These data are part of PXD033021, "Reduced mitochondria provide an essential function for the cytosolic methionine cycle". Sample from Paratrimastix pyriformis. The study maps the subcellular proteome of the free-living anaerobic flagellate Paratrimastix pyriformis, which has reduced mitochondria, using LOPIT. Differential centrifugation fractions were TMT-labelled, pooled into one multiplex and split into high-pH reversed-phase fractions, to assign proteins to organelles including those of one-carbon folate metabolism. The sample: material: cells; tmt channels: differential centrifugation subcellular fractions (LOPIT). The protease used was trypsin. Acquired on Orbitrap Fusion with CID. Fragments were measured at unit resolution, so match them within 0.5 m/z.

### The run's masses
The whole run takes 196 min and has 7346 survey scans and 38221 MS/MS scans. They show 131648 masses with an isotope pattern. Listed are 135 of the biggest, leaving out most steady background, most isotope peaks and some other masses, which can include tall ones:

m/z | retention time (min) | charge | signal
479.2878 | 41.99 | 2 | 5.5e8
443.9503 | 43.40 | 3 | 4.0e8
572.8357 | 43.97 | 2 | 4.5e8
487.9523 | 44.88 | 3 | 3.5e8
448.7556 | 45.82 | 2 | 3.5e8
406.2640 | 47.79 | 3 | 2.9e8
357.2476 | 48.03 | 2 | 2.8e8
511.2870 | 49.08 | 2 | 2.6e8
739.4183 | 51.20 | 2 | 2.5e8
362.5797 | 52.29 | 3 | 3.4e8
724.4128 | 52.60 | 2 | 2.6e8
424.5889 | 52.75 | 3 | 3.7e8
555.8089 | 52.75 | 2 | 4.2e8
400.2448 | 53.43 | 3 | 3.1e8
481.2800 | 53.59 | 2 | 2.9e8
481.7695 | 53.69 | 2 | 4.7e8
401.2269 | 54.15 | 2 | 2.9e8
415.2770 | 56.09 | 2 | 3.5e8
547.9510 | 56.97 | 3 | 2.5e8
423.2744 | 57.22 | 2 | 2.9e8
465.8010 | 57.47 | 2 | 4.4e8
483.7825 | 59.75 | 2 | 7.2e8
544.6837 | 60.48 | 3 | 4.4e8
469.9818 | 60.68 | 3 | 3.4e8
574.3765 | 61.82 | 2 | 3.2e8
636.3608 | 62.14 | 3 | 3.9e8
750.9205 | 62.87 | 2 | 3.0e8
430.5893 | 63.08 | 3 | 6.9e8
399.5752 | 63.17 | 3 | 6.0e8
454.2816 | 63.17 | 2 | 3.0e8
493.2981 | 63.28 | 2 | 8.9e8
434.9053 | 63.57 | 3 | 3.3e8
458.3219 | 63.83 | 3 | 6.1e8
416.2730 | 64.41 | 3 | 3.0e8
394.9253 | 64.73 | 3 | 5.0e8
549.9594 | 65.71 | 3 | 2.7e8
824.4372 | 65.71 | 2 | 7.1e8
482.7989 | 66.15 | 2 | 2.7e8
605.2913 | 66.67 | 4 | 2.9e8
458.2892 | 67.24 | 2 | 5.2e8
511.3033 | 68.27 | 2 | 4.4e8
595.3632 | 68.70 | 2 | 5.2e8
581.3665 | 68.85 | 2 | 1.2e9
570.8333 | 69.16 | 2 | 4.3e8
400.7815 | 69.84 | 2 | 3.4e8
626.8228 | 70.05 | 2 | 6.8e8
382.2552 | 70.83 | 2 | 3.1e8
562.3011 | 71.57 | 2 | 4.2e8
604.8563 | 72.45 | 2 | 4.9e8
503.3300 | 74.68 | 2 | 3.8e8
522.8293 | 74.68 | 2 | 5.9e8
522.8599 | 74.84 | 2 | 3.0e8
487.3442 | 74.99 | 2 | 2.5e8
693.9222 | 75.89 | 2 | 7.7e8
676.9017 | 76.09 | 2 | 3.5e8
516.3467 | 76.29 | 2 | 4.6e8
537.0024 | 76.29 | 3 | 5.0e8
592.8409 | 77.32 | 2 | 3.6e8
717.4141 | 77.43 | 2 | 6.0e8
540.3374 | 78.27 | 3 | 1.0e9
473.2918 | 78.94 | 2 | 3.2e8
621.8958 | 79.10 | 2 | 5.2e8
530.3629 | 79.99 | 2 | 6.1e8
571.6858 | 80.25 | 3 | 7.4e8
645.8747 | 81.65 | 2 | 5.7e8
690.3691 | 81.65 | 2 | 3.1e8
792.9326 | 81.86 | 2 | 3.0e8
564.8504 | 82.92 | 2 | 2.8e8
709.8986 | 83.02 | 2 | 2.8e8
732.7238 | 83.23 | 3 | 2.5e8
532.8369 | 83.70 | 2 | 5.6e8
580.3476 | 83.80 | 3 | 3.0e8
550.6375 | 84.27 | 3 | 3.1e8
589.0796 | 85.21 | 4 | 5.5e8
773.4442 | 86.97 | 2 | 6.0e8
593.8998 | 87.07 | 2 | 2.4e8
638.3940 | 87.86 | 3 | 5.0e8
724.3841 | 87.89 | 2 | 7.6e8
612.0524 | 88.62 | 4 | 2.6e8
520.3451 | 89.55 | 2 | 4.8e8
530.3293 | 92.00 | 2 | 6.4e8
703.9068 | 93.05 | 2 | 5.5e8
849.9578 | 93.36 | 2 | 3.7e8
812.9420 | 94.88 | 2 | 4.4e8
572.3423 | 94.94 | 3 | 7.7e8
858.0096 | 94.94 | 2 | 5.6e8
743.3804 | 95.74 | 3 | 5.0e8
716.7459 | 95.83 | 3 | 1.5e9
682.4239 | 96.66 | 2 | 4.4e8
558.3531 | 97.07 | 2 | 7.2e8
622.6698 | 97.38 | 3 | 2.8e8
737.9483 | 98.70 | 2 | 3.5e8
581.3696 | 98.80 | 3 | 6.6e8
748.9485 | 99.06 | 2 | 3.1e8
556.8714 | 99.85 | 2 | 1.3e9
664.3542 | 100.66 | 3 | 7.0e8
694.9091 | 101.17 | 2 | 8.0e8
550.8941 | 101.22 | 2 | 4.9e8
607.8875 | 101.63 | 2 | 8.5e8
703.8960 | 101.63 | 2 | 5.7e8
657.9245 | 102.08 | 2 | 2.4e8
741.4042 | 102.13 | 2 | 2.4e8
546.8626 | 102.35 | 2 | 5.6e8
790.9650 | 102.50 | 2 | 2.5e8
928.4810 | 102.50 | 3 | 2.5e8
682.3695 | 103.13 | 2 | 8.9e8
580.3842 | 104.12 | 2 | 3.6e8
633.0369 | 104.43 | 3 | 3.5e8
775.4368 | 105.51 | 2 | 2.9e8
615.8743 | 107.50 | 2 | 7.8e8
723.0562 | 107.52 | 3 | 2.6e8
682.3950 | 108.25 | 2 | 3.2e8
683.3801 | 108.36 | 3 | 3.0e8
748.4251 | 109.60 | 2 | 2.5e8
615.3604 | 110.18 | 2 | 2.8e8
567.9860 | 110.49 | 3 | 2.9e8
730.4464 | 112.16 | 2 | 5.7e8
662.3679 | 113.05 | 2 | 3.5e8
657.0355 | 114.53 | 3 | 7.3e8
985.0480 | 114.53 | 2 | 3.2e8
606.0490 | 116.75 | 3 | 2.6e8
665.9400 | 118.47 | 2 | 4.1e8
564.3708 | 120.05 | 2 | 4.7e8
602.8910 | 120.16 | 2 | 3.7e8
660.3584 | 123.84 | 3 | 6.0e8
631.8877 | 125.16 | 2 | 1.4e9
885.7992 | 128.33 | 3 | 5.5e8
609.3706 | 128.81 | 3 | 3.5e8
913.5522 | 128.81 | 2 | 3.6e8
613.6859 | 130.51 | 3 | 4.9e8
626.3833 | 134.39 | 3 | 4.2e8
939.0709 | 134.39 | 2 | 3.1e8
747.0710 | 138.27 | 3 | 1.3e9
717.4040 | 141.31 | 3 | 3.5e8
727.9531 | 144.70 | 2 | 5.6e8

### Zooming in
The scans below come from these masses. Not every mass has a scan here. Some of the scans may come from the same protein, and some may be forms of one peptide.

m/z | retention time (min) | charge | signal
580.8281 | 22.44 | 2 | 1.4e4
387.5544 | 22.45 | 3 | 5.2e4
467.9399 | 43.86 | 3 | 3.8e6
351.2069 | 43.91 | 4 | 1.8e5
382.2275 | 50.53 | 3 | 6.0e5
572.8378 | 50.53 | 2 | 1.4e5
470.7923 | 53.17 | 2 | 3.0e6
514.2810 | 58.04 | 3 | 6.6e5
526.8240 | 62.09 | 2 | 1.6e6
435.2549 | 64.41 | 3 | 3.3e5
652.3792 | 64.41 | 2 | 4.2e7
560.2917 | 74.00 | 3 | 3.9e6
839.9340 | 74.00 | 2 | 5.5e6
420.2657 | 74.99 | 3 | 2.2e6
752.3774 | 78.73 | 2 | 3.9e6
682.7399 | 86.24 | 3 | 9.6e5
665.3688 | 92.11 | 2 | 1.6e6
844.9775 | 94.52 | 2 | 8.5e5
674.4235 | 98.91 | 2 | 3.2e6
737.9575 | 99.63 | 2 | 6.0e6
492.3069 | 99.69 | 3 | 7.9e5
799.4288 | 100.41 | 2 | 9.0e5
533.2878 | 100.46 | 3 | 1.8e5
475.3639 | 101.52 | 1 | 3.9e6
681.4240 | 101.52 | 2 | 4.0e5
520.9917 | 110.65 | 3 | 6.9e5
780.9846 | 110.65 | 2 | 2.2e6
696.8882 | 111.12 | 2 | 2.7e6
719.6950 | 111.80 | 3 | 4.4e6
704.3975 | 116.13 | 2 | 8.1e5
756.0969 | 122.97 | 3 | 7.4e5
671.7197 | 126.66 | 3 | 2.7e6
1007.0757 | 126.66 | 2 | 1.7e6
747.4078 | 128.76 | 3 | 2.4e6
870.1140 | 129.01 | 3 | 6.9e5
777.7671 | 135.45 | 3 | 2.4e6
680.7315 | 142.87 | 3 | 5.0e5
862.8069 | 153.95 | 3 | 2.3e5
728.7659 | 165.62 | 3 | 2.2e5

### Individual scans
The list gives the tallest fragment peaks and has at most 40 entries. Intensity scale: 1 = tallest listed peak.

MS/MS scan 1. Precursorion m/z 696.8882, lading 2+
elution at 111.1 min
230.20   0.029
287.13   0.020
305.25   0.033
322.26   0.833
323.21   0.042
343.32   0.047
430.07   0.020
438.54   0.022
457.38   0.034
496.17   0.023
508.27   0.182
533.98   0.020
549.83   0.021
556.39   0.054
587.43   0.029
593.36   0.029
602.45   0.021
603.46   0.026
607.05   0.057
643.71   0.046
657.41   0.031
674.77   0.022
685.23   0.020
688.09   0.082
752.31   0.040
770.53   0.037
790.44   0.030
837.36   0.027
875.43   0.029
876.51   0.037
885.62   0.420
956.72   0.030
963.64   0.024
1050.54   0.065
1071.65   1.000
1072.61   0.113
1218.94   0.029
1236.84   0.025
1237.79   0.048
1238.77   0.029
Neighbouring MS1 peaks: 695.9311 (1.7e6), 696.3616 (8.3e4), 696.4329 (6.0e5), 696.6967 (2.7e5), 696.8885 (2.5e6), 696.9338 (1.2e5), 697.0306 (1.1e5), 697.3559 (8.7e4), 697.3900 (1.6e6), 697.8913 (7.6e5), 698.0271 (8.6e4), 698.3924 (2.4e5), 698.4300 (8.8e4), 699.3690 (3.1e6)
Interpreted peaks: 322.26 y2+; 508.27 y4+; 1050.54 y9+; 343.32 b1+; 457.38 b2+; 556.39 b3+; 657.41 b4+; 770.53 b5+; 885.62 b6+; 956.72 b7+; 1071.65 b8+; 305.25 y2-NH3+; 688.09 parent-H2O++; 1072.61 b8+ isotope
Plausible peptides:
  (tmt)-INVTLDADFR: confident, 99%

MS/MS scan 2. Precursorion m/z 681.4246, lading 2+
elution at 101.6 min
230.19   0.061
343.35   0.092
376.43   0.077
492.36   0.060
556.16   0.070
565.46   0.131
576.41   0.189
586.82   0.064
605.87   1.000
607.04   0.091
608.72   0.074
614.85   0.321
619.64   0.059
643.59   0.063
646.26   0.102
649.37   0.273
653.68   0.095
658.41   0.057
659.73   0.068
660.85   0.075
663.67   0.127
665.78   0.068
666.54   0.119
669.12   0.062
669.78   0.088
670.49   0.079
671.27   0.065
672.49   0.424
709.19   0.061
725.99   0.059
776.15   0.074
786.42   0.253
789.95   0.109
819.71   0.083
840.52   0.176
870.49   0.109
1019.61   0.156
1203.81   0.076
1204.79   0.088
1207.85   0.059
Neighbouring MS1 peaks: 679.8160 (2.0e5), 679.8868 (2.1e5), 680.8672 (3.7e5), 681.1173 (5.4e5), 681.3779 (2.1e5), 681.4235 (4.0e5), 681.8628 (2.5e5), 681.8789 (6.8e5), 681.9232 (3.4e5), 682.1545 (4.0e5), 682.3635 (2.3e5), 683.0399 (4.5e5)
Interpreted peaks: 376.43 y1+; 576.41 y3+; 819.71 y5+; 1019.61 y7+; 343.35 b1+; 786.42 b5+; 643.59 a4+; 672.49 parent-H2O++
Plausible peptides:
  (tmt)-ISIQDLSK(tmt): fairly confident, 95%

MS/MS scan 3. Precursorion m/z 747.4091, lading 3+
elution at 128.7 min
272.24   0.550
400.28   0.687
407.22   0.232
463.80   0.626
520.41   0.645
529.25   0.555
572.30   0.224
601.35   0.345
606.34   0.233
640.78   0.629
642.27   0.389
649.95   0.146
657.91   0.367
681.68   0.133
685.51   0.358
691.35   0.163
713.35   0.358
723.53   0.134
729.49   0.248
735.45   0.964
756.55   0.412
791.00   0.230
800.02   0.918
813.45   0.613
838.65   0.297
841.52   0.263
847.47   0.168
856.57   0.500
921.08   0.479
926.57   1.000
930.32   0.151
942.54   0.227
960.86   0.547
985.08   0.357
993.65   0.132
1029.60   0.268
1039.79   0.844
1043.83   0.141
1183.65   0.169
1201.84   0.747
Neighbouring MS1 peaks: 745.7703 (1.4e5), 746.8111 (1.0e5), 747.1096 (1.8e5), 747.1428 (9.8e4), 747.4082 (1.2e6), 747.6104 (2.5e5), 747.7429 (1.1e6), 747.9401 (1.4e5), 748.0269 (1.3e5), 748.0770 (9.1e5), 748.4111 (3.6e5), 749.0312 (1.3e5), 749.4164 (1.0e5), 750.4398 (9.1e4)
Interpreted peaks: 272.24 y2+; 400.28 y3+; 529.25 y4+; 642.27 y5+; 713.35 y6+; 841.52 y7+; 942.54 y8+; 1029.60 y9+; 601.35 y11++; 657.91 y12++; 572.30 b3+; 685.51 b4+; 756.55 b5+; 813.45 b6+; 926.57 b7+; 1039.79 b8+; 606.34 b10++; 649.95 b11++; 800.02 b14++; 856.57 b15++; 921.08 b16++; 985.08 b17++; 1183.65 y11-H2O+; 691.35 b12-H2O++; 791.00 b14-H2O++; 847.47 b15-H2O++
Plausible peptides:
  (tmt)-NEVLAGLLN(deam)GSTQALEQPR: fairly confident, 90%

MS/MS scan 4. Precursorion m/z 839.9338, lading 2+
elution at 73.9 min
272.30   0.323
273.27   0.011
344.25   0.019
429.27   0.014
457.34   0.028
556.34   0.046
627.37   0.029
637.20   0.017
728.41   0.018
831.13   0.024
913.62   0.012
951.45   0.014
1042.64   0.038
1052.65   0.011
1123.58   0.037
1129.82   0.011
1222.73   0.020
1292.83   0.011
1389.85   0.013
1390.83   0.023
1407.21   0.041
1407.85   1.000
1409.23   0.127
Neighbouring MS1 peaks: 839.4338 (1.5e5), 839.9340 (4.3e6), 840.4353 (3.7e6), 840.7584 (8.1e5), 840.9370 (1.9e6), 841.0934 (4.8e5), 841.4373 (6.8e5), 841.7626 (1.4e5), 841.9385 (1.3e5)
Interpreted peaks: 272.30 y2+; 1123.58 y10+; 344.25 b1+; 457.34 b2+; 556.34 b3+; 627.37 b4+; 913.62 b7+; 1042.64 b8+; 1407.85 b11+; 1390.83 b11-NH3+; 831.13 parent-H2O++
Plausible peptides:
  (tmt)-NLVATGQESYDPR: confident, 99%

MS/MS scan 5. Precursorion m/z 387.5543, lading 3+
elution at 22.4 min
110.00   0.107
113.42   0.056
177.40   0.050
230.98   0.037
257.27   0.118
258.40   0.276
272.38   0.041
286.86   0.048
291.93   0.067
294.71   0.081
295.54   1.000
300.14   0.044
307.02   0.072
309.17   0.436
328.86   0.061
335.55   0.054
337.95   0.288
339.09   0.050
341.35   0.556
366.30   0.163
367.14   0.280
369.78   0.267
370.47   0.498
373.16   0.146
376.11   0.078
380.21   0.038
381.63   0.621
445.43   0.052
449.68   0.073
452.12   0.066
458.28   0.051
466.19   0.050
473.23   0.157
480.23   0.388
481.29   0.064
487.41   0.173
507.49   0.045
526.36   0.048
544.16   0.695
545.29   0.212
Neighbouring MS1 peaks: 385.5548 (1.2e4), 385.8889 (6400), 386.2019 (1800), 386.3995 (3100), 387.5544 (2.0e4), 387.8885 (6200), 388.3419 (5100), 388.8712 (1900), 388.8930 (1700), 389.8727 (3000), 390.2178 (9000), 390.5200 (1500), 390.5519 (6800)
Interpreted peaks: 487.41 y4+; 544.16 y5+; 341.35 y6++; 367.14 b1+; 480.23 b2+; 309.17 b3++; 337.95 b4++; 110.00 Imm-H; 481.29 b2+ isotope; 545.29 y5+ isotope
Plausible peptides:
  (tmt)-HLHGSQPR: confident, 99%

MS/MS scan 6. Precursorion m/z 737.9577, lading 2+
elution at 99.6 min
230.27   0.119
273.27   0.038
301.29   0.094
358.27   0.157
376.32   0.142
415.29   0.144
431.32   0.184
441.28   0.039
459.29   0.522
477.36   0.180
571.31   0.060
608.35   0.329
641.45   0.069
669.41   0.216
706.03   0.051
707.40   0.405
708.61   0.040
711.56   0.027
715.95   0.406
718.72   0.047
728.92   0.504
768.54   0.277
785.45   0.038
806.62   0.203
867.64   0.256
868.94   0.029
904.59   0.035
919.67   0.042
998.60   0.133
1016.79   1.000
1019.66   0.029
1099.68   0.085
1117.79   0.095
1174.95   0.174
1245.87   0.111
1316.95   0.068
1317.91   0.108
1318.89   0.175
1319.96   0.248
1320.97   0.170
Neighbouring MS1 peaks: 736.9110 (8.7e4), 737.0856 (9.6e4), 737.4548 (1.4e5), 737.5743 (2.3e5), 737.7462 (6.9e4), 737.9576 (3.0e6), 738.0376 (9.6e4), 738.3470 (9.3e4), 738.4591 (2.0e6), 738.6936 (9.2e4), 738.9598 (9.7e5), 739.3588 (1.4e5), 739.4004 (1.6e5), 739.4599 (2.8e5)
Interpreted peaks: 376.32 y1+; 477.36 y2+; 608.35 y3+; 707.40 y4+; 806.62 y5+; 919.67 y6+; 1016.79 y7+; 1117.79 y8+; 301.29 b1+; 358.27 b2+; 459.29 b3+; 669.41 b5+; 768.54 b6+; 867.64 b7+; 998.60 b8+; 1099.68 b9+; 441.28 b3-H2O+; 273.27 a1+; 431.32 a3+; 641.45 a5+; 728.92 parent-H2O++
Plausible peptides:
  (tmt)-AGTPLVVMTK(tmt): confident, 99%

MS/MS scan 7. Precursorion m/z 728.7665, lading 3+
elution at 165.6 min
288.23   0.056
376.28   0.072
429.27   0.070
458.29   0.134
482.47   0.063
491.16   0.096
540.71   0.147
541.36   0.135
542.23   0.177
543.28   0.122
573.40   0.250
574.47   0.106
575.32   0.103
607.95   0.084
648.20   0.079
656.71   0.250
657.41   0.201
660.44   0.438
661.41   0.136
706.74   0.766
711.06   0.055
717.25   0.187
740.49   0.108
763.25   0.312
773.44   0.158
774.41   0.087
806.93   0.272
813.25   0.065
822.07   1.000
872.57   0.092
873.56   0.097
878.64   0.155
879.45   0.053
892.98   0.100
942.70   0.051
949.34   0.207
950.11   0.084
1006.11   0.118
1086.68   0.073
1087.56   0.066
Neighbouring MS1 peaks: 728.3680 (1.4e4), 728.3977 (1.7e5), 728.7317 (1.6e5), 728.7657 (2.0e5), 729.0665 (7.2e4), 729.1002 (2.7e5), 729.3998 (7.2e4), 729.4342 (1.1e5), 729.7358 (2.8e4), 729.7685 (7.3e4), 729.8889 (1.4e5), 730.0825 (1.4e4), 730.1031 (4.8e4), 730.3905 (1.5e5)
Interpreted peaks: 288.23 y2+; 458.29 y4+; 573.40 y5+; 660.44 y6+; 773.44 y7+; 872.57 y8+; 1086.68 y10+; 740.49 b5+; 706.74 b12++; 763.25 b13++; 806.93 b14++; 892.98 b16++; 949.34 b17++; 574.47 y5+ isotope; 661.41 y6+ isotope; 774.41 y7+ isotope
Plausible peptides:
  (tmt)-VIQGLGTTVDVVLSN(deam)GILR: fairly confident, 90%

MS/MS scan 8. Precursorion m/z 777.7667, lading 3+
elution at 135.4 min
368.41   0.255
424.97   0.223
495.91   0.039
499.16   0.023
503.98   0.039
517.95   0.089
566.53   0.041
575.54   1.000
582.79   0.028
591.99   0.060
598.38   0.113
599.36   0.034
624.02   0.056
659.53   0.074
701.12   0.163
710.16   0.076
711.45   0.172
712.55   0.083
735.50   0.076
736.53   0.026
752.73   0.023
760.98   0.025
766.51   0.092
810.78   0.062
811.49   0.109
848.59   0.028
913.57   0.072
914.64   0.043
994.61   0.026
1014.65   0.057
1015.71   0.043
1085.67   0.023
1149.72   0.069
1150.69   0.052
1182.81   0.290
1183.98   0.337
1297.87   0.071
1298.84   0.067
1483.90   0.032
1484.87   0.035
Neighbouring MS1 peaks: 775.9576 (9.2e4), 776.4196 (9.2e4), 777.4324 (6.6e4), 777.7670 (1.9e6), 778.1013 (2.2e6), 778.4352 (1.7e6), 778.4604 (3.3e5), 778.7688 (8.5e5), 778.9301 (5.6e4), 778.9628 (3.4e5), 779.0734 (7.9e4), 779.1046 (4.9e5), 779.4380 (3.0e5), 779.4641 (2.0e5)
Interpreted peaks: 711.45 y7+; 913.57 y9+; 1014.65 y10+; 1085.67 y11+; 1182.81 y12+; 591.99 y12++; 1297.87 y13+; 1483.90 y14+; 598.38 b4+; 735.50 b5+; 368.41 b5++; 848.59 b6+; 424.97 b6++; 517.95 b7++; 1149.72 b8+; 575.54 b8++; 624.02 b9++; 659.53 b10++; 710.16 b11++; 701.12 b11-H2O++; 766.51 b12-H2O++; 599.36 b4+ isotope; 712.55 y7+ isotope; 736.53 b5+ isotope; 914.64 y9+ isotope; 1015.71 y10+ isotope; 1150.69 b8+ isotope; 1298.84 y13+ isotope; 1484.87 y14+ isotope
Plausible peptides:
  (tmt)-APTVHLWDPATMAPVAVLGR: confident, 99%

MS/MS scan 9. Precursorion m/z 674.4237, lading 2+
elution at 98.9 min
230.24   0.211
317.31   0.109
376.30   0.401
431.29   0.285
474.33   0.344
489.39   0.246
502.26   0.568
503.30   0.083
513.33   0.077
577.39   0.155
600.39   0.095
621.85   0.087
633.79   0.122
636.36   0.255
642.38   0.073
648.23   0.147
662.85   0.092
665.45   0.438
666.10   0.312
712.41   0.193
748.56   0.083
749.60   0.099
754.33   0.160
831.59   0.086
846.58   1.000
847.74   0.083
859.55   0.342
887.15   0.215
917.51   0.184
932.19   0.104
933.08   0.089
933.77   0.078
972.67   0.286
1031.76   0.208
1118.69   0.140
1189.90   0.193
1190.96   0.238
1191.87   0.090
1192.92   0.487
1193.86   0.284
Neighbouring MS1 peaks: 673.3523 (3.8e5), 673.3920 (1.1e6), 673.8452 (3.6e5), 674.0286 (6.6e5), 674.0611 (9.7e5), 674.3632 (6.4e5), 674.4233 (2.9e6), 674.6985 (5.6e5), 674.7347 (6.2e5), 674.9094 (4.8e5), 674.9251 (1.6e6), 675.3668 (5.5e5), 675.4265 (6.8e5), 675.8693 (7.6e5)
Interpreted peaks: 376.30 y1+; 489.39 y2+; 636.36 y3+; 749.60 y4+; 846.58 y5+; 917.51 y6+; 1031.76 y7+; 317.31 b1+; 431.29 b2+; 502.26 b3+; 712.41 b5+; 859.55 b6+; 972.67 b7+; 474.33 a3+; 665.45 parent-H2O++; 503.30 b3+ isotope; 847.74 y5+ isotope
Plausible peptides:
  (tmt)-SNAPLFLK(tmt): confident, 99%

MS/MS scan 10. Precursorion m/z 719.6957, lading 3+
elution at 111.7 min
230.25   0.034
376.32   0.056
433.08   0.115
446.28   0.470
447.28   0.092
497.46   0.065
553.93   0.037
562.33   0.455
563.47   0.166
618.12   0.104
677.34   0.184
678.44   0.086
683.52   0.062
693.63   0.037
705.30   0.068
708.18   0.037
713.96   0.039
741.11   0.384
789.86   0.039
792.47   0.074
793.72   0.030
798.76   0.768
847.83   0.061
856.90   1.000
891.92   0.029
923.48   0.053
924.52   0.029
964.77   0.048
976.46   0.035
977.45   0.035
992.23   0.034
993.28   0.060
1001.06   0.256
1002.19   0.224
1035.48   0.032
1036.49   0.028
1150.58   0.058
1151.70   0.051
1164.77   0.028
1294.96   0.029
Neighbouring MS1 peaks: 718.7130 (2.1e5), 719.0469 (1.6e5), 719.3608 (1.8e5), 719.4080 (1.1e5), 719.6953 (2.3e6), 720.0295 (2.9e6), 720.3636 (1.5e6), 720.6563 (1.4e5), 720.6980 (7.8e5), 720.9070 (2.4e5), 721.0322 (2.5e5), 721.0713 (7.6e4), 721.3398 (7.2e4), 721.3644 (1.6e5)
Interpreted peaks: 376.32 y1+; 562.33 y2+; 677.34 y3+; 792.47 y4+; 923.48 y5+; 1164.77 y7+; 856.90 y11++; 446.28 b2+; 433.08 b5++; 497.46 b6++; 553.93 b7++; 618.12 b8++; 683.52 b9++; 741.11 b10++; 798.76 b11++; 976.46 b6-NH3+; 447.28 b2+ isotope; 563.47 y2+ isotope; 678.44 y3+ isotope; 924.52 y5+ isotope
Plausible peptides:
  (tmt)-TDFRDELQMDDWK(tmt): confident, 99%

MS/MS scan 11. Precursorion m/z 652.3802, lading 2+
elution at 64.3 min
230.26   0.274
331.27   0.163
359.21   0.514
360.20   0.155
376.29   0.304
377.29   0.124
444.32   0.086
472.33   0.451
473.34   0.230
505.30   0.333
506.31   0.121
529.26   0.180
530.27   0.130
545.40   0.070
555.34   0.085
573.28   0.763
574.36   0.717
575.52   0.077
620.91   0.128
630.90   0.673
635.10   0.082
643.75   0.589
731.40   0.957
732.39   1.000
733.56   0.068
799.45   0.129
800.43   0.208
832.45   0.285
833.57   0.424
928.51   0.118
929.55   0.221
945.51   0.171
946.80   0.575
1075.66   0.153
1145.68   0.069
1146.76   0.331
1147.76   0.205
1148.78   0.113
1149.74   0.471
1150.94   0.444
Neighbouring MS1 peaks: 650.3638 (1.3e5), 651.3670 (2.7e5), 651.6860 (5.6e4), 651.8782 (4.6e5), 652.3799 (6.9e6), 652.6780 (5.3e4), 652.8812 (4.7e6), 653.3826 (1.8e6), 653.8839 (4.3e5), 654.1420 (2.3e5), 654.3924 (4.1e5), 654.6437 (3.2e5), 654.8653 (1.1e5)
Interpreted peaks: 376.29 y1+; 505.30 y2+; 731.40 y4+; 832.45 y5+; 945.51 y6+; 359.21 b1+; 472.33 b2+; 573.28 b3+; 799.45 b5+; 928.51 b6+; 555.34 b3-H2O+; 331.27 a1+; 444.32 a2+; 545.40 a3+; 643.75 parent-H2O++; 360.20 b1+ isotope; 506.31 y2+ isotope
Plausible peptides:
  (tmt)-ELTPEEK(tmt): confident, 98%

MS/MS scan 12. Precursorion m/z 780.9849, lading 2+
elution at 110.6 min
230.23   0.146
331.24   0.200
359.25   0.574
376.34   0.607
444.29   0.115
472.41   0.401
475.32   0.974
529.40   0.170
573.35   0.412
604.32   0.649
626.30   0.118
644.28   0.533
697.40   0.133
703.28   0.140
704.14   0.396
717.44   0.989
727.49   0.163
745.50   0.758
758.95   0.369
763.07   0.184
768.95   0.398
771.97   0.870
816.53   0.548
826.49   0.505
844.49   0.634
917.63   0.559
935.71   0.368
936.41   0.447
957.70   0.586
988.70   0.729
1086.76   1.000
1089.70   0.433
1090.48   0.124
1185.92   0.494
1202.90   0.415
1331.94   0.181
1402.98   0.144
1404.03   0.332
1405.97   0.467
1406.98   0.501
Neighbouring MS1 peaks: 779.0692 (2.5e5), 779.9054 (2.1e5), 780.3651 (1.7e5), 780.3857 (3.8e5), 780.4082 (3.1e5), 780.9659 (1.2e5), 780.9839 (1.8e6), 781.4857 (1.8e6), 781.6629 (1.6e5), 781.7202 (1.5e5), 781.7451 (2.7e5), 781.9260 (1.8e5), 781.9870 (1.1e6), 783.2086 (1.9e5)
Interpreted peaks: 376.34 y1+; 475.32 y2+; 604.32 y3+; 717.44 y4+; 816.53 y5+; 917.63 y6+; 988.70 y7+; 1089.70 y8+; 1202.90 y9+; 359.25 b1+; 472.41 b2+; 573.35 b3+; 644.28 b4+; 745.50 b5+; 844.49 b6+; 957.70 b7+; 1086.76 b8+; 1185.92 b9+; 626.30 b4-H2O+; 727.49 b5-H2O+; 826.49 b6-H2O+; 331.24 a1+; 444.29 a2+; 771.97 parent-H2O++
Plausible peptides:
  (tmt)-ELTATVLEVK(tmt): confident, 99%

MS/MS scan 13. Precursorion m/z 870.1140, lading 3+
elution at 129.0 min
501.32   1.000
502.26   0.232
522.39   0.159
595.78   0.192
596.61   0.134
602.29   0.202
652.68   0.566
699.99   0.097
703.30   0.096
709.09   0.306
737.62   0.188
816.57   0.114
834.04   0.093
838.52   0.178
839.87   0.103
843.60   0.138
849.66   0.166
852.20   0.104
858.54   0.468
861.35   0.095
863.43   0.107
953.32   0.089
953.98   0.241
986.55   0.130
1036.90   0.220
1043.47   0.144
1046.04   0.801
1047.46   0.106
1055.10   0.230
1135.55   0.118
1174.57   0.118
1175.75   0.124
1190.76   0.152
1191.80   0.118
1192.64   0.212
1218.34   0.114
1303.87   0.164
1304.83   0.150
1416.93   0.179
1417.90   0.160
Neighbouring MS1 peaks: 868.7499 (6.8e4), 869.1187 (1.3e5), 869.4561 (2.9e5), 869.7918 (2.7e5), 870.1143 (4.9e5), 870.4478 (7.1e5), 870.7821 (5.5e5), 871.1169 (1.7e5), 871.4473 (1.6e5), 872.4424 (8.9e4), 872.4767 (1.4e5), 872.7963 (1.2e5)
Interpreted peaks: 501.32 y4+; 602.29 y5+; 703.30 y6+; 863.43 y7+; 1135.55 y10+; 1192.64 y11+; 986.55 b8+; 1043.47 b9+; 1190.76 b10+; 1303.87 b11+; 652.68 b11++; 1416.93 b12+; 709.09 b12++; 737.62 b13++; 816.57 b15++; 699.99 b12-H2O++; 502.26 y4+ isotope; 1191.80 b10+ isotope; 1304.83 b11+ isotope; 1417.90 b12+ isotope
Plausible peptides:
  (tmt)-GTELGGEIGFIIGGTNC(cam)TTPQTR: confident, 99%

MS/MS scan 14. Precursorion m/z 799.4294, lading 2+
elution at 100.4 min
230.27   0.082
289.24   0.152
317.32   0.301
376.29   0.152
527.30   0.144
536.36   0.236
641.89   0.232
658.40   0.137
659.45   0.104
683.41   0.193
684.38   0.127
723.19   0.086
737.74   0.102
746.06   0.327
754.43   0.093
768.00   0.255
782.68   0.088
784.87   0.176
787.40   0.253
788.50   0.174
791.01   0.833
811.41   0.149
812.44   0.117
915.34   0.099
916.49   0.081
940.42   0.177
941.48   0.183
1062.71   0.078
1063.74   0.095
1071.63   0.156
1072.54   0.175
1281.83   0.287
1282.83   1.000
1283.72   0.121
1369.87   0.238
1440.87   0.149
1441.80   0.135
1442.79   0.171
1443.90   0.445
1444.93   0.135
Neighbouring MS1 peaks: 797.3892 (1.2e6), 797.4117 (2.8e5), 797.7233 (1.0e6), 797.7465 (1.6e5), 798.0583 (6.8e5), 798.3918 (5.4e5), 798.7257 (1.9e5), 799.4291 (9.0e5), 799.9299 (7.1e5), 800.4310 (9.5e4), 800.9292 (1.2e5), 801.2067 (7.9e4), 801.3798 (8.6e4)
Interpreted peaks: 376.29 y1+; 536.36 y2+; 683.41 y3+; 811.41 y4+; 940.42 y5+; 1071.63 y6+; 1281.83 y8+; 317.32 b1+; 527.30 b3+; 658.40 b4+; 787.40 b5+; 1062.71 b7+; 289.24 a1+
Plausible peptides:
  (tmt)-SPLMEQFC(cam)K(tmt): confident, 99%

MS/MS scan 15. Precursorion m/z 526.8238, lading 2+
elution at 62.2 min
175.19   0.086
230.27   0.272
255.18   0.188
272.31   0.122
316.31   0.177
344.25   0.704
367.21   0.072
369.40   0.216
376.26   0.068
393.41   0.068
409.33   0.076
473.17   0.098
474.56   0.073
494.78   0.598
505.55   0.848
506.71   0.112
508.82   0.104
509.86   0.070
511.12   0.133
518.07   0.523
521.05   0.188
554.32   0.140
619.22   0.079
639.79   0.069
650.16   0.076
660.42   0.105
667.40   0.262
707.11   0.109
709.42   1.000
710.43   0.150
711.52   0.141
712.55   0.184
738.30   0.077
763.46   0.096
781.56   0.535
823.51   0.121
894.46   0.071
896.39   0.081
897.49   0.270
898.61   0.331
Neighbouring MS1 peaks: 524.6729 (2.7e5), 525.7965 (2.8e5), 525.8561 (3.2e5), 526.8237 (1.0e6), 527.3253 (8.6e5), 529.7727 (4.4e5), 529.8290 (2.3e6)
Interpreted peaks: 175.19 y1+; 272.31 y2+; 709.42 y6+; 344.25 b1+; 554.32 b3+; 667.40 b4+; 781.56 b5+; 255.18 y2-NH3+; 763.46 b5-H2O+; 316.31 a1+; 518.07 parent-H2O++; 710.43 y6+ isotope
Plausible peptides:
  (tmt)-NPILNPR: fairly confident, 85%

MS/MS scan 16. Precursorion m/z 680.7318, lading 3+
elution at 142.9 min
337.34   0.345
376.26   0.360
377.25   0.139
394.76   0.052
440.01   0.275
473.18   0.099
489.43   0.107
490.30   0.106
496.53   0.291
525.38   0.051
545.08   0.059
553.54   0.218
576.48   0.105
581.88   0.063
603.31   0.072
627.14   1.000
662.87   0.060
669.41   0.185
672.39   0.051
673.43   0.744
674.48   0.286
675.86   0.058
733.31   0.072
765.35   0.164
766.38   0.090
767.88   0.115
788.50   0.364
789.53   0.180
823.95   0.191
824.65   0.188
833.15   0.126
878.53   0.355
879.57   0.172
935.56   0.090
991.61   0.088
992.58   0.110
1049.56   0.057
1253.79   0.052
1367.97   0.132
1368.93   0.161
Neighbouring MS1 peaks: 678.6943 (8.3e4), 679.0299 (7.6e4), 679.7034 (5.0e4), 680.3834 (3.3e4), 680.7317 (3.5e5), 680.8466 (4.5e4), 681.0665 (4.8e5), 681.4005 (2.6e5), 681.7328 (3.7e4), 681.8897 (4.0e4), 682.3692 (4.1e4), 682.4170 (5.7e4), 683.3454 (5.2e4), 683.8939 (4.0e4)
Interpreted peaks: 376.26 y1+; 489.43 y2+; 576.48 y3+; 673.43 y4+; 337.34 y4++; 788.50 y5+; 394.76 y5++; 935.56 y6+; 1049.56 y7+; 525.38 y7++; 581.88 y8++; 765.35 b5+; 878.53 b6+; 440.01 b6++; 991.61 b7+; 496.53 b7++; 553.54 b8++; 627.14 b9++; 833.15 b13++; 823.95 b13-H2O++; 674.48 y4+ isotope; 766.38 b5+ isotope; 789.53 y5+ isotope; 879.57 b6+ isotope
Plausible peptides:
  (tmt)-ATVTYILNFDPSIK(tmt): confident, 99%

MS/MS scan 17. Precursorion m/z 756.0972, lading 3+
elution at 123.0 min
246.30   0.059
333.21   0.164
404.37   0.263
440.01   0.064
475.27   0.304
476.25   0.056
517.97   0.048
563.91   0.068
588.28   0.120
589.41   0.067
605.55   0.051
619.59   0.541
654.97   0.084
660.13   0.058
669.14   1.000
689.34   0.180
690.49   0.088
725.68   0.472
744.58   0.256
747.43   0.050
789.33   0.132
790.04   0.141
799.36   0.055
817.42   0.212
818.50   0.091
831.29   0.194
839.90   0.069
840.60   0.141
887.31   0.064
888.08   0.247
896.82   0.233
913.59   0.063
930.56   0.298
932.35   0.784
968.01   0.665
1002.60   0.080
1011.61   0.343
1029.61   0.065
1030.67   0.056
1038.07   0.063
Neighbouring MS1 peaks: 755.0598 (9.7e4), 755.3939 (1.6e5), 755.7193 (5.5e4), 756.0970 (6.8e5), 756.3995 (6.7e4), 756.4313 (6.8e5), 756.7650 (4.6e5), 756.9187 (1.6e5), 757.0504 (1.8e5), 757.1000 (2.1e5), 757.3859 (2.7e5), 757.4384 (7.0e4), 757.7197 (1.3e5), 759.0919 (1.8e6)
Interpreted peaks: 246.30 y2+; 333.21 y3+; 475.27 y5+; 588.28 y6+; 689.34 y7+; 817.42 y8+; 930.56 y9+; 1029.61 y10+; 440.01 b6++; 619.59 b10++; 669.14 b11++; 725.68 b12++; 789.33 b13++; 839.90 b14++; 896.82 b15++; 932.35 b16++; 968.01 b17++; 799.36 y8-H2O+; 913.59 y9-NH3+; 404.37 b5++ or y4+; 831.29 b14-H2O++ or b14-NH3++; 476.25 y5+ isotope; 690.49 y7+ isotope; 818.50 y8+ isotope
Plausible peptides:
  (tmt)-VHLLDASSGQVLQTIAASAR: confident, 99%

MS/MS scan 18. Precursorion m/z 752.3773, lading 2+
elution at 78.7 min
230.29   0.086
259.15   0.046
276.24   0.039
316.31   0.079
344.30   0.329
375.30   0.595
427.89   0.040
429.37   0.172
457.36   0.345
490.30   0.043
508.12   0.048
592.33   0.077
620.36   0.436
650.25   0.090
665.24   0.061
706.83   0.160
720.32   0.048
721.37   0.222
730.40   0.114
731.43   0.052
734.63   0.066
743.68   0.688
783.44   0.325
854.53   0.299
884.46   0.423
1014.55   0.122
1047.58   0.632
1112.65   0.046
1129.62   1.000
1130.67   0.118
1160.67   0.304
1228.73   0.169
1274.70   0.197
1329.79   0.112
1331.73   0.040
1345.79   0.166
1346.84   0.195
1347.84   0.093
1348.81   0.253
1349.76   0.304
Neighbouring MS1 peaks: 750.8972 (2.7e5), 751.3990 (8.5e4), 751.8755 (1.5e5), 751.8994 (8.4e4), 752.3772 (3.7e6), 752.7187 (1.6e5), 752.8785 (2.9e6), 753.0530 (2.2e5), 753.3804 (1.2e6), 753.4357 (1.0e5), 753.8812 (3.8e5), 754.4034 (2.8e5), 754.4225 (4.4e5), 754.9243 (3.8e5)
Interpreted peaks: 276.24 y2+; 375.30 y3+; 490.30 y4+; 650.25 y5+; 721.37 y6+; 884.46 y7+; 1047.58 y8+; 1160.67 y9+; 344.30 b1+; 457.36 b2+; 620.36 b3+; 783.44 b4+; 854.53 b5+; 1014.55 b6+; 1129.62 b7+; 1228.73 b8+; 1329.79 b9+; 259.15 y2-NH3+; 1112.65 b7-NH3+; 316.31 a1+; 429.37 a2+; 592.33 a3+; 743.68 parent-H2O++; 1130.67 b7+ isotope
Plausible peptides:
  (tmt)-NLYYAC(cam)DVTR: confident, 99%

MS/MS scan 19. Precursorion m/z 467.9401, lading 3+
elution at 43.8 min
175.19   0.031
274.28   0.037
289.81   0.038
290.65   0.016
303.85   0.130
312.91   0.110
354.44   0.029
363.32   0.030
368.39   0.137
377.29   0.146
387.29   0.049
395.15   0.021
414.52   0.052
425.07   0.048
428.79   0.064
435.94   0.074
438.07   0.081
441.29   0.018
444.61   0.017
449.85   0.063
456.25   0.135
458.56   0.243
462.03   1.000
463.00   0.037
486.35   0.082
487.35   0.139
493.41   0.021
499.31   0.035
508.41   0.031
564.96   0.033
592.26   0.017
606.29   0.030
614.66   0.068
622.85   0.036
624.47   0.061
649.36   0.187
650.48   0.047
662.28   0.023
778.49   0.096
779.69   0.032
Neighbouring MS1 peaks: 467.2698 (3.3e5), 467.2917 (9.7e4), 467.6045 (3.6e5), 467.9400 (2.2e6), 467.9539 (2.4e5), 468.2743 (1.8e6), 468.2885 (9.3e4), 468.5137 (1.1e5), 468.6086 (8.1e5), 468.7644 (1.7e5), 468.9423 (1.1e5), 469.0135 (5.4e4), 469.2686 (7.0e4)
Interpreted peaks: 175.19 y1+; 274.28 y2+; 387.29 y3+; 486.35 y4+; 649.36 y5+; 778.49 y6+; 458.56 y7++; 487.35 b2+; 624.47 b3+; 312.91 b3++; 377.29 b4++; 508.41 b6++; 564.96 b7++; 303.85 b3-H2O++; 368.39 b4-H2O++; 499.31 b6-H2O++; 462.03 parent-H2O+++; 650.48 y5+ isotope
Plausible peptides:
  EK(tmt)HEYVLVR: confident, 99%

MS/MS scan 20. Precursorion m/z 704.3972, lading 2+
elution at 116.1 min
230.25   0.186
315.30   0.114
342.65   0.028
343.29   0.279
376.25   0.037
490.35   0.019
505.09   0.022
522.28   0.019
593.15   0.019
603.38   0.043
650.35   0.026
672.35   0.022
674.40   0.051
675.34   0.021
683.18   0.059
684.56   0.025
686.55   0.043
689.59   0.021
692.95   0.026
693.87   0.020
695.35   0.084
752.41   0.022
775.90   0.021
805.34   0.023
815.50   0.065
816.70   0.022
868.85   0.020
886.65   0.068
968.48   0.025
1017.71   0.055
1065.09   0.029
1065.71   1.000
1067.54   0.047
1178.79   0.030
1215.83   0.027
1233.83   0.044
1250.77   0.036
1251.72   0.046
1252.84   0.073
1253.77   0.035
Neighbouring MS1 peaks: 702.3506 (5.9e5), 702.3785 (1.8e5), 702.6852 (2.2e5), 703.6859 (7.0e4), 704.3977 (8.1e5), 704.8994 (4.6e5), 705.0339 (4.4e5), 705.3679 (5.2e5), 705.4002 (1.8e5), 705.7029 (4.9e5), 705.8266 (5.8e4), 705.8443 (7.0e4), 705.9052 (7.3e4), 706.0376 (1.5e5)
Interpreted peaks: 522.28 y4+; 805.34 y7+; 968.48 y8+; 1065.71 y9+; 343.29 b1+; 603.38 b3+; 815.50 b5+; 886.65 b6+; 1017.71 b7+; 1233.83 b9+; 684.56 b4-H2O+; 1215.83 b9-H2O+; 315.30 a1+; 674.40 a4+; 695.35 parent-H2O++; 816.70 b5+ isotope
Plausible peptides:
  (tmt)-LPYVIAMSER: confident, 99%

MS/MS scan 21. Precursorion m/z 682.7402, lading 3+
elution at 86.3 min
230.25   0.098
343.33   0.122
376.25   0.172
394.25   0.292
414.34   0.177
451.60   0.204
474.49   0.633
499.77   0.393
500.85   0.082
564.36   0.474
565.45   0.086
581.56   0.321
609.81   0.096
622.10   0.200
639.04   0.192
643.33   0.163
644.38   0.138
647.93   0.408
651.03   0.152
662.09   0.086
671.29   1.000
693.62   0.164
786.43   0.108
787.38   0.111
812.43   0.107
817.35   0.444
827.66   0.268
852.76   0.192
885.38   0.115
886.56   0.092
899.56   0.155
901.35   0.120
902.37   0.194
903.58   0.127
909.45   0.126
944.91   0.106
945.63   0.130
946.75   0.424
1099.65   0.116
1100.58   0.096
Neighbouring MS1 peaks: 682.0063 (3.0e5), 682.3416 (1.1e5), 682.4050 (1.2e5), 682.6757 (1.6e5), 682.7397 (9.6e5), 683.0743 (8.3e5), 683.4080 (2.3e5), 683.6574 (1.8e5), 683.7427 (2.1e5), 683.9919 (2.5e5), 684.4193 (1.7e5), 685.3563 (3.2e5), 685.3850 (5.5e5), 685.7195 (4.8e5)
Interpreted peaks: 376.25 y1+; 474.49 y4++; 581.56 y6++; 639.04 y7++; 817.35 y11++; 852.76 y12++; 343.33 b1+; 414.34 b2+; 885.38 b7+; 1099.65 b9+; 1100.58 b9+ isotope
Plausible peptides:
  (tmt)-LAPGSDDVDITK(tmt)K(tmt): leaning, 80%

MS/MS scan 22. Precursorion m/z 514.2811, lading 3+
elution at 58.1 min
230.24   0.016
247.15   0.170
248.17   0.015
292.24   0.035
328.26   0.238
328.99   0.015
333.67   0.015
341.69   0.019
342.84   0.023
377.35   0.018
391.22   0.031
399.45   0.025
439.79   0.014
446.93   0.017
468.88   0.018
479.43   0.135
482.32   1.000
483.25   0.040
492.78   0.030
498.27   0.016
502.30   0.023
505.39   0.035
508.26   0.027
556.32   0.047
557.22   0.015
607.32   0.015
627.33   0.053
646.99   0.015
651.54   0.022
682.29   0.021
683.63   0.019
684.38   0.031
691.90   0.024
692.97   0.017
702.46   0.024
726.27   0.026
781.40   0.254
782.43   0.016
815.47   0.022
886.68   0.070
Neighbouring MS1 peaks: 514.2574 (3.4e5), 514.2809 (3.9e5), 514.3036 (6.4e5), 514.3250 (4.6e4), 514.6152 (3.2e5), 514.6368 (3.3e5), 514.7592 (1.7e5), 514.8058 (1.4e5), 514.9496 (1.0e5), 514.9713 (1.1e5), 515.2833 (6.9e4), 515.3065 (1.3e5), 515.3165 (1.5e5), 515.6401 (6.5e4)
Interpreted peaks: 556.32 y4+; 627.33 y5+; 726.27 y6+; 702.46 b5+; 815.47 b6+; 482.32 b3-H2O+; 399.45 b6-H2O++; 557.22 y4+ isotope
Plausible peptides:
  (tmt)-GNVTTLVAHEDR: leaning, 65%

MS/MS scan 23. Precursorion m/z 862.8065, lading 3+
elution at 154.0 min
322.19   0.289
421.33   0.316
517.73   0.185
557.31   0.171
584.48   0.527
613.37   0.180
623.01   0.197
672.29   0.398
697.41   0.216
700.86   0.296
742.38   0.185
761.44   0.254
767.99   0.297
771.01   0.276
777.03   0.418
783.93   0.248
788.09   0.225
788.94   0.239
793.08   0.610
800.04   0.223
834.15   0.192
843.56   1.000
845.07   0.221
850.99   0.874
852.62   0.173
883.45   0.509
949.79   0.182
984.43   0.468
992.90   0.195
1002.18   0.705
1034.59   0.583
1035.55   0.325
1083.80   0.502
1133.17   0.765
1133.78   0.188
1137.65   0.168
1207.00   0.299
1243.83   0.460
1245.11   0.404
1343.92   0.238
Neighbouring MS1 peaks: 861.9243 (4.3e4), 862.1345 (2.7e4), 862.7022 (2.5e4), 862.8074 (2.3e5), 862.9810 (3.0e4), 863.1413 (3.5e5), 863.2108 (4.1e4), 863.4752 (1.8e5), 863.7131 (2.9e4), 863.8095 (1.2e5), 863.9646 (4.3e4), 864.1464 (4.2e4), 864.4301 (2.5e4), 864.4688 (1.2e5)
Interpreted peaks: 322.19 y2+; 421.33 y3+; 584.48 y4+; 697.41 y5+; 883.45 y7+; 984.43 y8+; 1243.83 y11+; 777.03 y14++; 761.44 b5+; 1034.59 b8+; 1343.92 b11+; 700.86 b12++; 852.62 b15++; 1002.18 b18++; 1083.80 b19++; 1133.17 b20++; 1207.00 b21++; 613.37 y11-H2O++; 767.99 y14-H2O++; 742.38 b13-H2O++; 793.08 b14-H2O++; 843.56 b15-H2O++; 672.29 y12++ or b11++; 1035.55 b8+ isotope
Plausible peptides:
  (tmt)-ALYLADGTPIVGTTTGELYVFR: fairly confident, 90%

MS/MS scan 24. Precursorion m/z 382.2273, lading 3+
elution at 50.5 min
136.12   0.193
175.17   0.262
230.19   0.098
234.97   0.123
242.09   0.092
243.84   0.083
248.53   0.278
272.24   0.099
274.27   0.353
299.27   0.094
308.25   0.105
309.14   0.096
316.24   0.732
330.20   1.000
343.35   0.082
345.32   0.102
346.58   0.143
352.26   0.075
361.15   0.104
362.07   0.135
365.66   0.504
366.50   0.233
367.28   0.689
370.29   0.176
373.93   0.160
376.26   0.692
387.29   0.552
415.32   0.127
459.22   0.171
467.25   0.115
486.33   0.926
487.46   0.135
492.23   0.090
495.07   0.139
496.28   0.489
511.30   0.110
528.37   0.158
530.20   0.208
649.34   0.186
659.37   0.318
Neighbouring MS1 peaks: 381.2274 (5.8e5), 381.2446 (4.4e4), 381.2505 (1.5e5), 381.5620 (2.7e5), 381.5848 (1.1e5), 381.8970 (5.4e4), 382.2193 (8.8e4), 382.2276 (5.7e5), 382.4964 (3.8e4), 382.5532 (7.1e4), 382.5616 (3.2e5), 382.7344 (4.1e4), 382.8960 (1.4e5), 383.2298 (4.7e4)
Compared with scan 19, the neutral mass is about 257.14 Da lighter. The peaks in common include that scan's y1+, y2+, y3+, y4+ and y5+. Shifted by that mass: that scan's b3+ to 367.28 (b1+ here).
Interpreted peaks: 175.17 y1+; 274.27 y2+; 387.29 y3+; 486.33 y4+; 243.84 y4++; 649.34 y5+; 367.28 b1+; 496.28 b2+; 659.37 b3+; 330.20 b3++; 370.29 y3-NH3+; 376.26 parent-H2O+++; 136.12 Imm-Y; 487.46 y4+ isotope
Plausible peptides:
  (tmt)-HEYVLVR: confident, 99%

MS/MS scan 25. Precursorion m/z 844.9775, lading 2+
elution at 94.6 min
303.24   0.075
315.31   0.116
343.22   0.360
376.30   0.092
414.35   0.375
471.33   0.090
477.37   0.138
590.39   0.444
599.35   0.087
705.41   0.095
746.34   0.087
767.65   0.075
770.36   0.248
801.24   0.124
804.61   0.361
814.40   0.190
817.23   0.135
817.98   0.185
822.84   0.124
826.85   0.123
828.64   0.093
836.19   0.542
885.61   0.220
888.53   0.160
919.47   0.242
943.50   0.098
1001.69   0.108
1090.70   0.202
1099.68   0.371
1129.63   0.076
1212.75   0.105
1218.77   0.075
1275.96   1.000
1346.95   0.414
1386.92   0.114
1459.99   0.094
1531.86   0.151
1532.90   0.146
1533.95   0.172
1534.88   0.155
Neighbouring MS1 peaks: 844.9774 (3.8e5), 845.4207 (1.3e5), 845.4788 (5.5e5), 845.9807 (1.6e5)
Interpreted peaks: 376.30 y1+; 477.37 y2+; 590.39 y3+; 705.41 y4+; 804.61 y5+; 919.47 y6+; 1275.96 y10+; 1346.95 y11+; 343.22 b1+; 414.35 b2+; 770.36 b6+; 885.61 b7+; 1099.68 b9+; 1212.75 b10+; 315.31 a1+; 836.19 parent-H2O++
Plausible peptides:
  (tmt)-LAPGSDDVDITK(tmt): confident, 98%

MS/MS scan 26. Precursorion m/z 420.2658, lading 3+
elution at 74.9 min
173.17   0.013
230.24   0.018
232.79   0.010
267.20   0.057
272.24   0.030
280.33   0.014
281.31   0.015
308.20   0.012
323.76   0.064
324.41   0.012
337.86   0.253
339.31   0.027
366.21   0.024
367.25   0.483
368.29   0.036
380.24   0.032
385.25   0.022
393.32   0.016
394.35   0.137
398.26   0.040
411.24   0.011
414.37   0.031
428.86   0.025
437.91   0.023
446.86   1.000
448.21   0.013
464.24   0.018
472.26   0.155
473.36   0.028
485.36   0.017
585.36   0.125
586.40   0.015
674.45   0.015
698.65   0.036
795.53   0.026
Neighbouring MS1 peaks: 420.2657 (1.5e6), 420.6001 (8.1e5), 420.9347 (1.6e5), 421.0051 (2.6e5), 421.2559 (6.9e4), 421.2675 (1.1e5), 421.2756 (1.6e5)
Interpreted peaks: 272.24 y2+; 385.25 y3+; 472.26 y4+; 585.36 y5+; 795.53 y7+; 398.26 y7++; 446.86 y8++; 367.25 b1+; 674.45 b4+; 337.86 b4++; 394.35 b5++; 428.86 b6-H2O++; 339.31 a1+; 414.37 parent-H2O+++; 473.36 y4+ isotope; 586.40 y5+ isotope
Plausible peptides:
  (tmt)-HPPLLSIPR: confident, 99%

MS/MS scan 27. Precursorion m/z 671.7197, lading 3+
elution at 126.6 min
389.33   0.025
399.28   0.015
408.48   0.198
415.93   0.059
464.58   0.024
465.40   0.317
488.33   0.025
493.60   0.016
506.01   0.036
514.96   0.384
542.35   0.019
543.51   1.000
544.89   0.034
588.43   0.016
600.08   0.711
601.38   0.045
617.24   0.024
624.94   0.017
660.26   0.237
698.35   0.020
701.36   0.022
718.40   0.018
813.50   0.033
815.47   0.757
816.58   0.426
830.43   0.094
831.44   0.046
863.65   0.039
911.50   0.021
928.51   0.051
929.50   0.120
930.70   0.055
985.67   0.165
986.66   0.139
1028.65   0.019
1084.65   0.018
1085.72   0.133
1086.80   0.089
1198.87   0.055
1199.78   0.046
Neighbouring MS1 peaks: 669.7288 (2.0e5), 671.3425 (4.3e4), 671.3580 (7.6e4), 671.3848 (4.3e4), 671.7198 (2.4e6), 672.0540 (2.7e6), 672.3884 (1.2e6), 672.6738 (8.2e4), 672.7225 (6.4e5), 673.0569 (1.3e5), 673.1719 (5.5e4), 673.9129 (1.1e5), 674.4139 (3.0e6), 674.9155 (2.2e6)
Interpreted peaks: 389.33 y3+; 488.33 y4+; 617.24 y5+; 718.40 y6+; 815.47 y7+; 408.48 y7++; 928.51 y8+; 985.67 y9+; 1084.65 y10+; 830.43 b5+; 929.50 b6+; 1028.65 b7+; 514.96 b7++; 1085.72 b8+; 543.51 b8++; 1198.87 b9+; 600.08 b9++; 863.65 b14++; 816.58 y7+ isotope; 831.44 b5+ isotope; 930.70 b6+ isotope; 1086.80 b8+ isotope; 1199.78 b9+ isotope
Plausible peptides:
  (tmt)-EQTIEVVGIPTEVTLR: confident, 99%

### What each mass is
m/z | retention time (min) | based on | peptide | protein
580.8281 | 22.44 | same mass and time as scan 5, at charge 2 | (tmt)-HLHGSQPR | ATP-dependent RNA helicase TDRD9 (A0ABQ8U524)
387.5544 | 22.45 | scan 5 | (tmt)-HLHGSQPR | ATP-dependent RNA helicase TDRD9 (A0ABQ8U524)
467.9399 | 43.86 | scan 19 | EK(tmt)HEYVLVR | Uncharacterized protein (A0ABQ8UFF5)
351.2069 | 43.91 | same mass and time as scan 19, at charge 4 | EK(tmt)HEYVLVR | Uncharacterized protein (A0ABQ8UFF5)
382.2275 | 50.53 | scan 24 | (tmt)-HEYVLVR | Uncharacterized protein (A0ABQ8UFF5)
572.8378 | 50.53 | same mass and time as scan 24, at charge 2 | (tmt)-HEYVLVR | Uncharacterized protein (A0ABQ8UFF5)
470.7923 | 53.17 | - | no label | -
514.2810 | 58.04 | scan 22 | (tmt)-GNVTTLVAHEDR (uncertain) | Rap/ran GTPase-activating protein (A0ABQ8UMA1), if the peptide is right
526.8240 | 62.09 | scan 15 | (tmt)-NPILNPR | ATP-dependent RNA helicase TDRD9 (A0ABQ8U524)
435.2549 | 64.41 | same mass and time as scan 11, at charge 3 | (tmt)-ELTPEEK(tmt) | Uncharacterized protein (A0ABQ8UFF5)
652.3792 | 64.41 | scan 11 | (tmt)-ELTPEEK(tmt) | Uncharacterized protein (A0ABQ8UFF5)
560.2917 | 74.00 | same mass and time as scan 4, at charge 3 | (tmt)-NLVATGQESYDPR | 77 kDa echinoderm microtubule-associated protein (A0ABQ8UN04)
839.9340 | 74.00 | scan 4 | (tmt)-NLVATGQESYDPR | 77 kDa echinoderm microtubule-associated protein (A0ABQ8UN04)
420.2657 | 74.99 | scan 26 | (tmt)-HPPLLSIPR | ATP-dependent RNA helicase TDRD9 (A0ABQ8U524)
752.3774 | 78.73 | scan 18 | (tmt)-NLYYAC(cam)DVTR | Uncharacterized protein (A0ABQ8UFF5)
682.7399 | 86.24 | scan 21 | (tmt)-LAPGSDDVDITK(tmt)K(tmt) (uncertain) | DnaJ subfamily C member 2 (A0ABQ8UIU4), if the peptide is right
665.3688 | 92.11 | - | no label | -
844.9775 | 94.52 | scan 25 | (tmt)-LAPGSDDVDITK(tmt) | DnaJ subfamily C member 2 (A0ABQ8UIU4)
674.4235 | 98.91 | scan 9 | (tmt)-SNAPLFLK(tmt) | Trafficking protein particle complex subunit 2-like protein (A0ABQ8UP46)
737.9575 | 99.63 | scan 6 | (tmt)-AGTPLVVMTK(tmt) | Eukaryotic translation initiation factor 5B (A0ABQ8UV46)
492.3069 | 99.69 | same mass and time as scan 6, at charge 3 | (tmt)-AGTPLVVMTK(tmt) | Eukaryotic translation initiation factor 5B (A0ABQ8UV46)
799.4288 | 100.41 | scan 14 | (tmt)-SPLMEQFC(cam)K(tmt) | Trafficking protein particle complex subunit 2-like protein (A0ABQ8UP46)
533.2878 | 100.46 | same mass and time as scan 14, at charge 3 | (tmt)-SPLMEQFC(cam)K(tmt) | Trafficking protein particle complex subunit 2-like protein (A0ABQ8UP46)
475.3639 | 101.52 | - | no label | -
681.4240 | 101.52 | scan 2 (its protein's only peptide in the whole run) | (tmt)-ISIQDLSK(tmt) | C2 domain-containing protein (A0ABQ8U7A1) (rests on one peptide)
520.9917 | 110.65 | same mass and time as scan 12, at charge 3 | (tmt)-ELTATVLEVK(tmt) | Eukaryotic translation initiation factor 5B (A0ABQ8UV46)
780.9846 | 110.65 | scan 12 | (tmt)-ELTATVLEVK(tmt) | Eukaryotic translation initiation factor 5B (A0ABQ8UV46)
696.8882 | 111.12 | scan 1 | (tmt)-INVTLDADFR | ATP-dependent RNA helicase TDRD9 (A0ABQ8U524)
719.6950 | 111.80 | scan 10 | (tmt)-TDFRDELQMDDWK(tmt) | Eukaryotic translation initiation factor 5B (A0ABQ8UV46)
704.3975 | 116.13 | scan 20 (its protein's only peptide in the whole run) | (tmt)-LPYVIAMSER | SH2 domain-containing protein (A0ABQ8ULC5) (rests on one peptide)
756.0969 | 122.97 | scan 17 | (tmt)-VHLLDASSGQVLQTIAASAR | 77 kDa echinoderm microtubule-associated protein (A0ABQ8UN04)
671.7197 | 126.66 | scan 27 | (tmt)-EQTIEVVGIPTEVTLR | ATP-dependent RNA helicase TDRD9 (A0ABQ8U524)
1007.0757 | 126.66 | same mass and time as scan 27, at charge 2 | (tmt)-EQTIEVVGIPTEVTLR | ATP-dependent RNA helicase TDRD9 (A0ABQ8U524)
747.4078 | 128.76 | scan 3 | (tmt)-NEVLAGLLN(deam)GSTQALEQPR | 77 kDa echinoderm microtubule-associated protein (A0ABQ8UN04)
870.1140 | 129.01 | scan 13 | (tmt)-GTELGGEIGFIIGGTNC(cam)TTPQTR | ATP-dependent RNA helicase TDRD9 (A0ABQ8U524)
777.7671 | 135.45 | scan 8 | (tmt)-APTVHLWDPATMAPVAVLGR | 77 kDa echinoderm microtubule-associated protein (A0ABQ8UN04)
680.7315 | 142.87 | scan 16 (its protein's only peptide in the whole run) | (tmt)-ATVTYILNFDPSIK(tmt) | Uncharacterized protein (A0ABQ8UR90) (rests on one peptide)
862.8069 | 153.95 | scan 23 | (tmt)-ALYLADGTPIVGTTTGELYVFR | 77 kDa echinoderm microtubule-associated protein (A0ABQ8UN04)
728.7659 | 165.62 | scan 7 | (tmt)-VIQGLGTTVDVVLSN(deam)GILR | Eukaryotic translation initiation factor 5B (A0ABQ8UV46)

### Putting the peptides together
- Scans 1, 5, 13, 15, 26 and 27: 6 peptides of ATP-dependent RNA helicase TDRD9 (PAPYR_10848, A0ABQ8U524). These scans cover residues 219-241, 363-371, 381-388, 698-704, 943-958 and 1170-1179 of its 1284 residues.
- Scans 3, 4, 8, 17 and 23: 5 peptides of 77 kDa echinoderm microtubule-associated protein (PAPYR_3190, A0ABQ8UN04). These scans cover residues 150-162, 171-190, 272-293, 367-385 and 447-466 of its 637 residues.
- Scans 6, 7, 10 and 12: 4 peptides of Eukaryotic translation initiation factor 5B (PAPYR_201, A0ABQ8UV46). These scans cover residues 637-665, 918-927 and 1016-1028 of its 1040 residues.
- Scans 9 and 14: 2 peptides of Trafficking protein particle complex subunit 2-like protein (PAPYR_3611, A0ABQ8UP46). These scans cover residues 11-18 and 93-101 of its 145 residues.
- Scans 11, 18, 19 and 24: 4 peptides of Uncharacterized protein (PAPYR_6373, A0ABQ8UFF5). These scans cover residues 153-161, 164-173 and 256-262 of its 273 residues.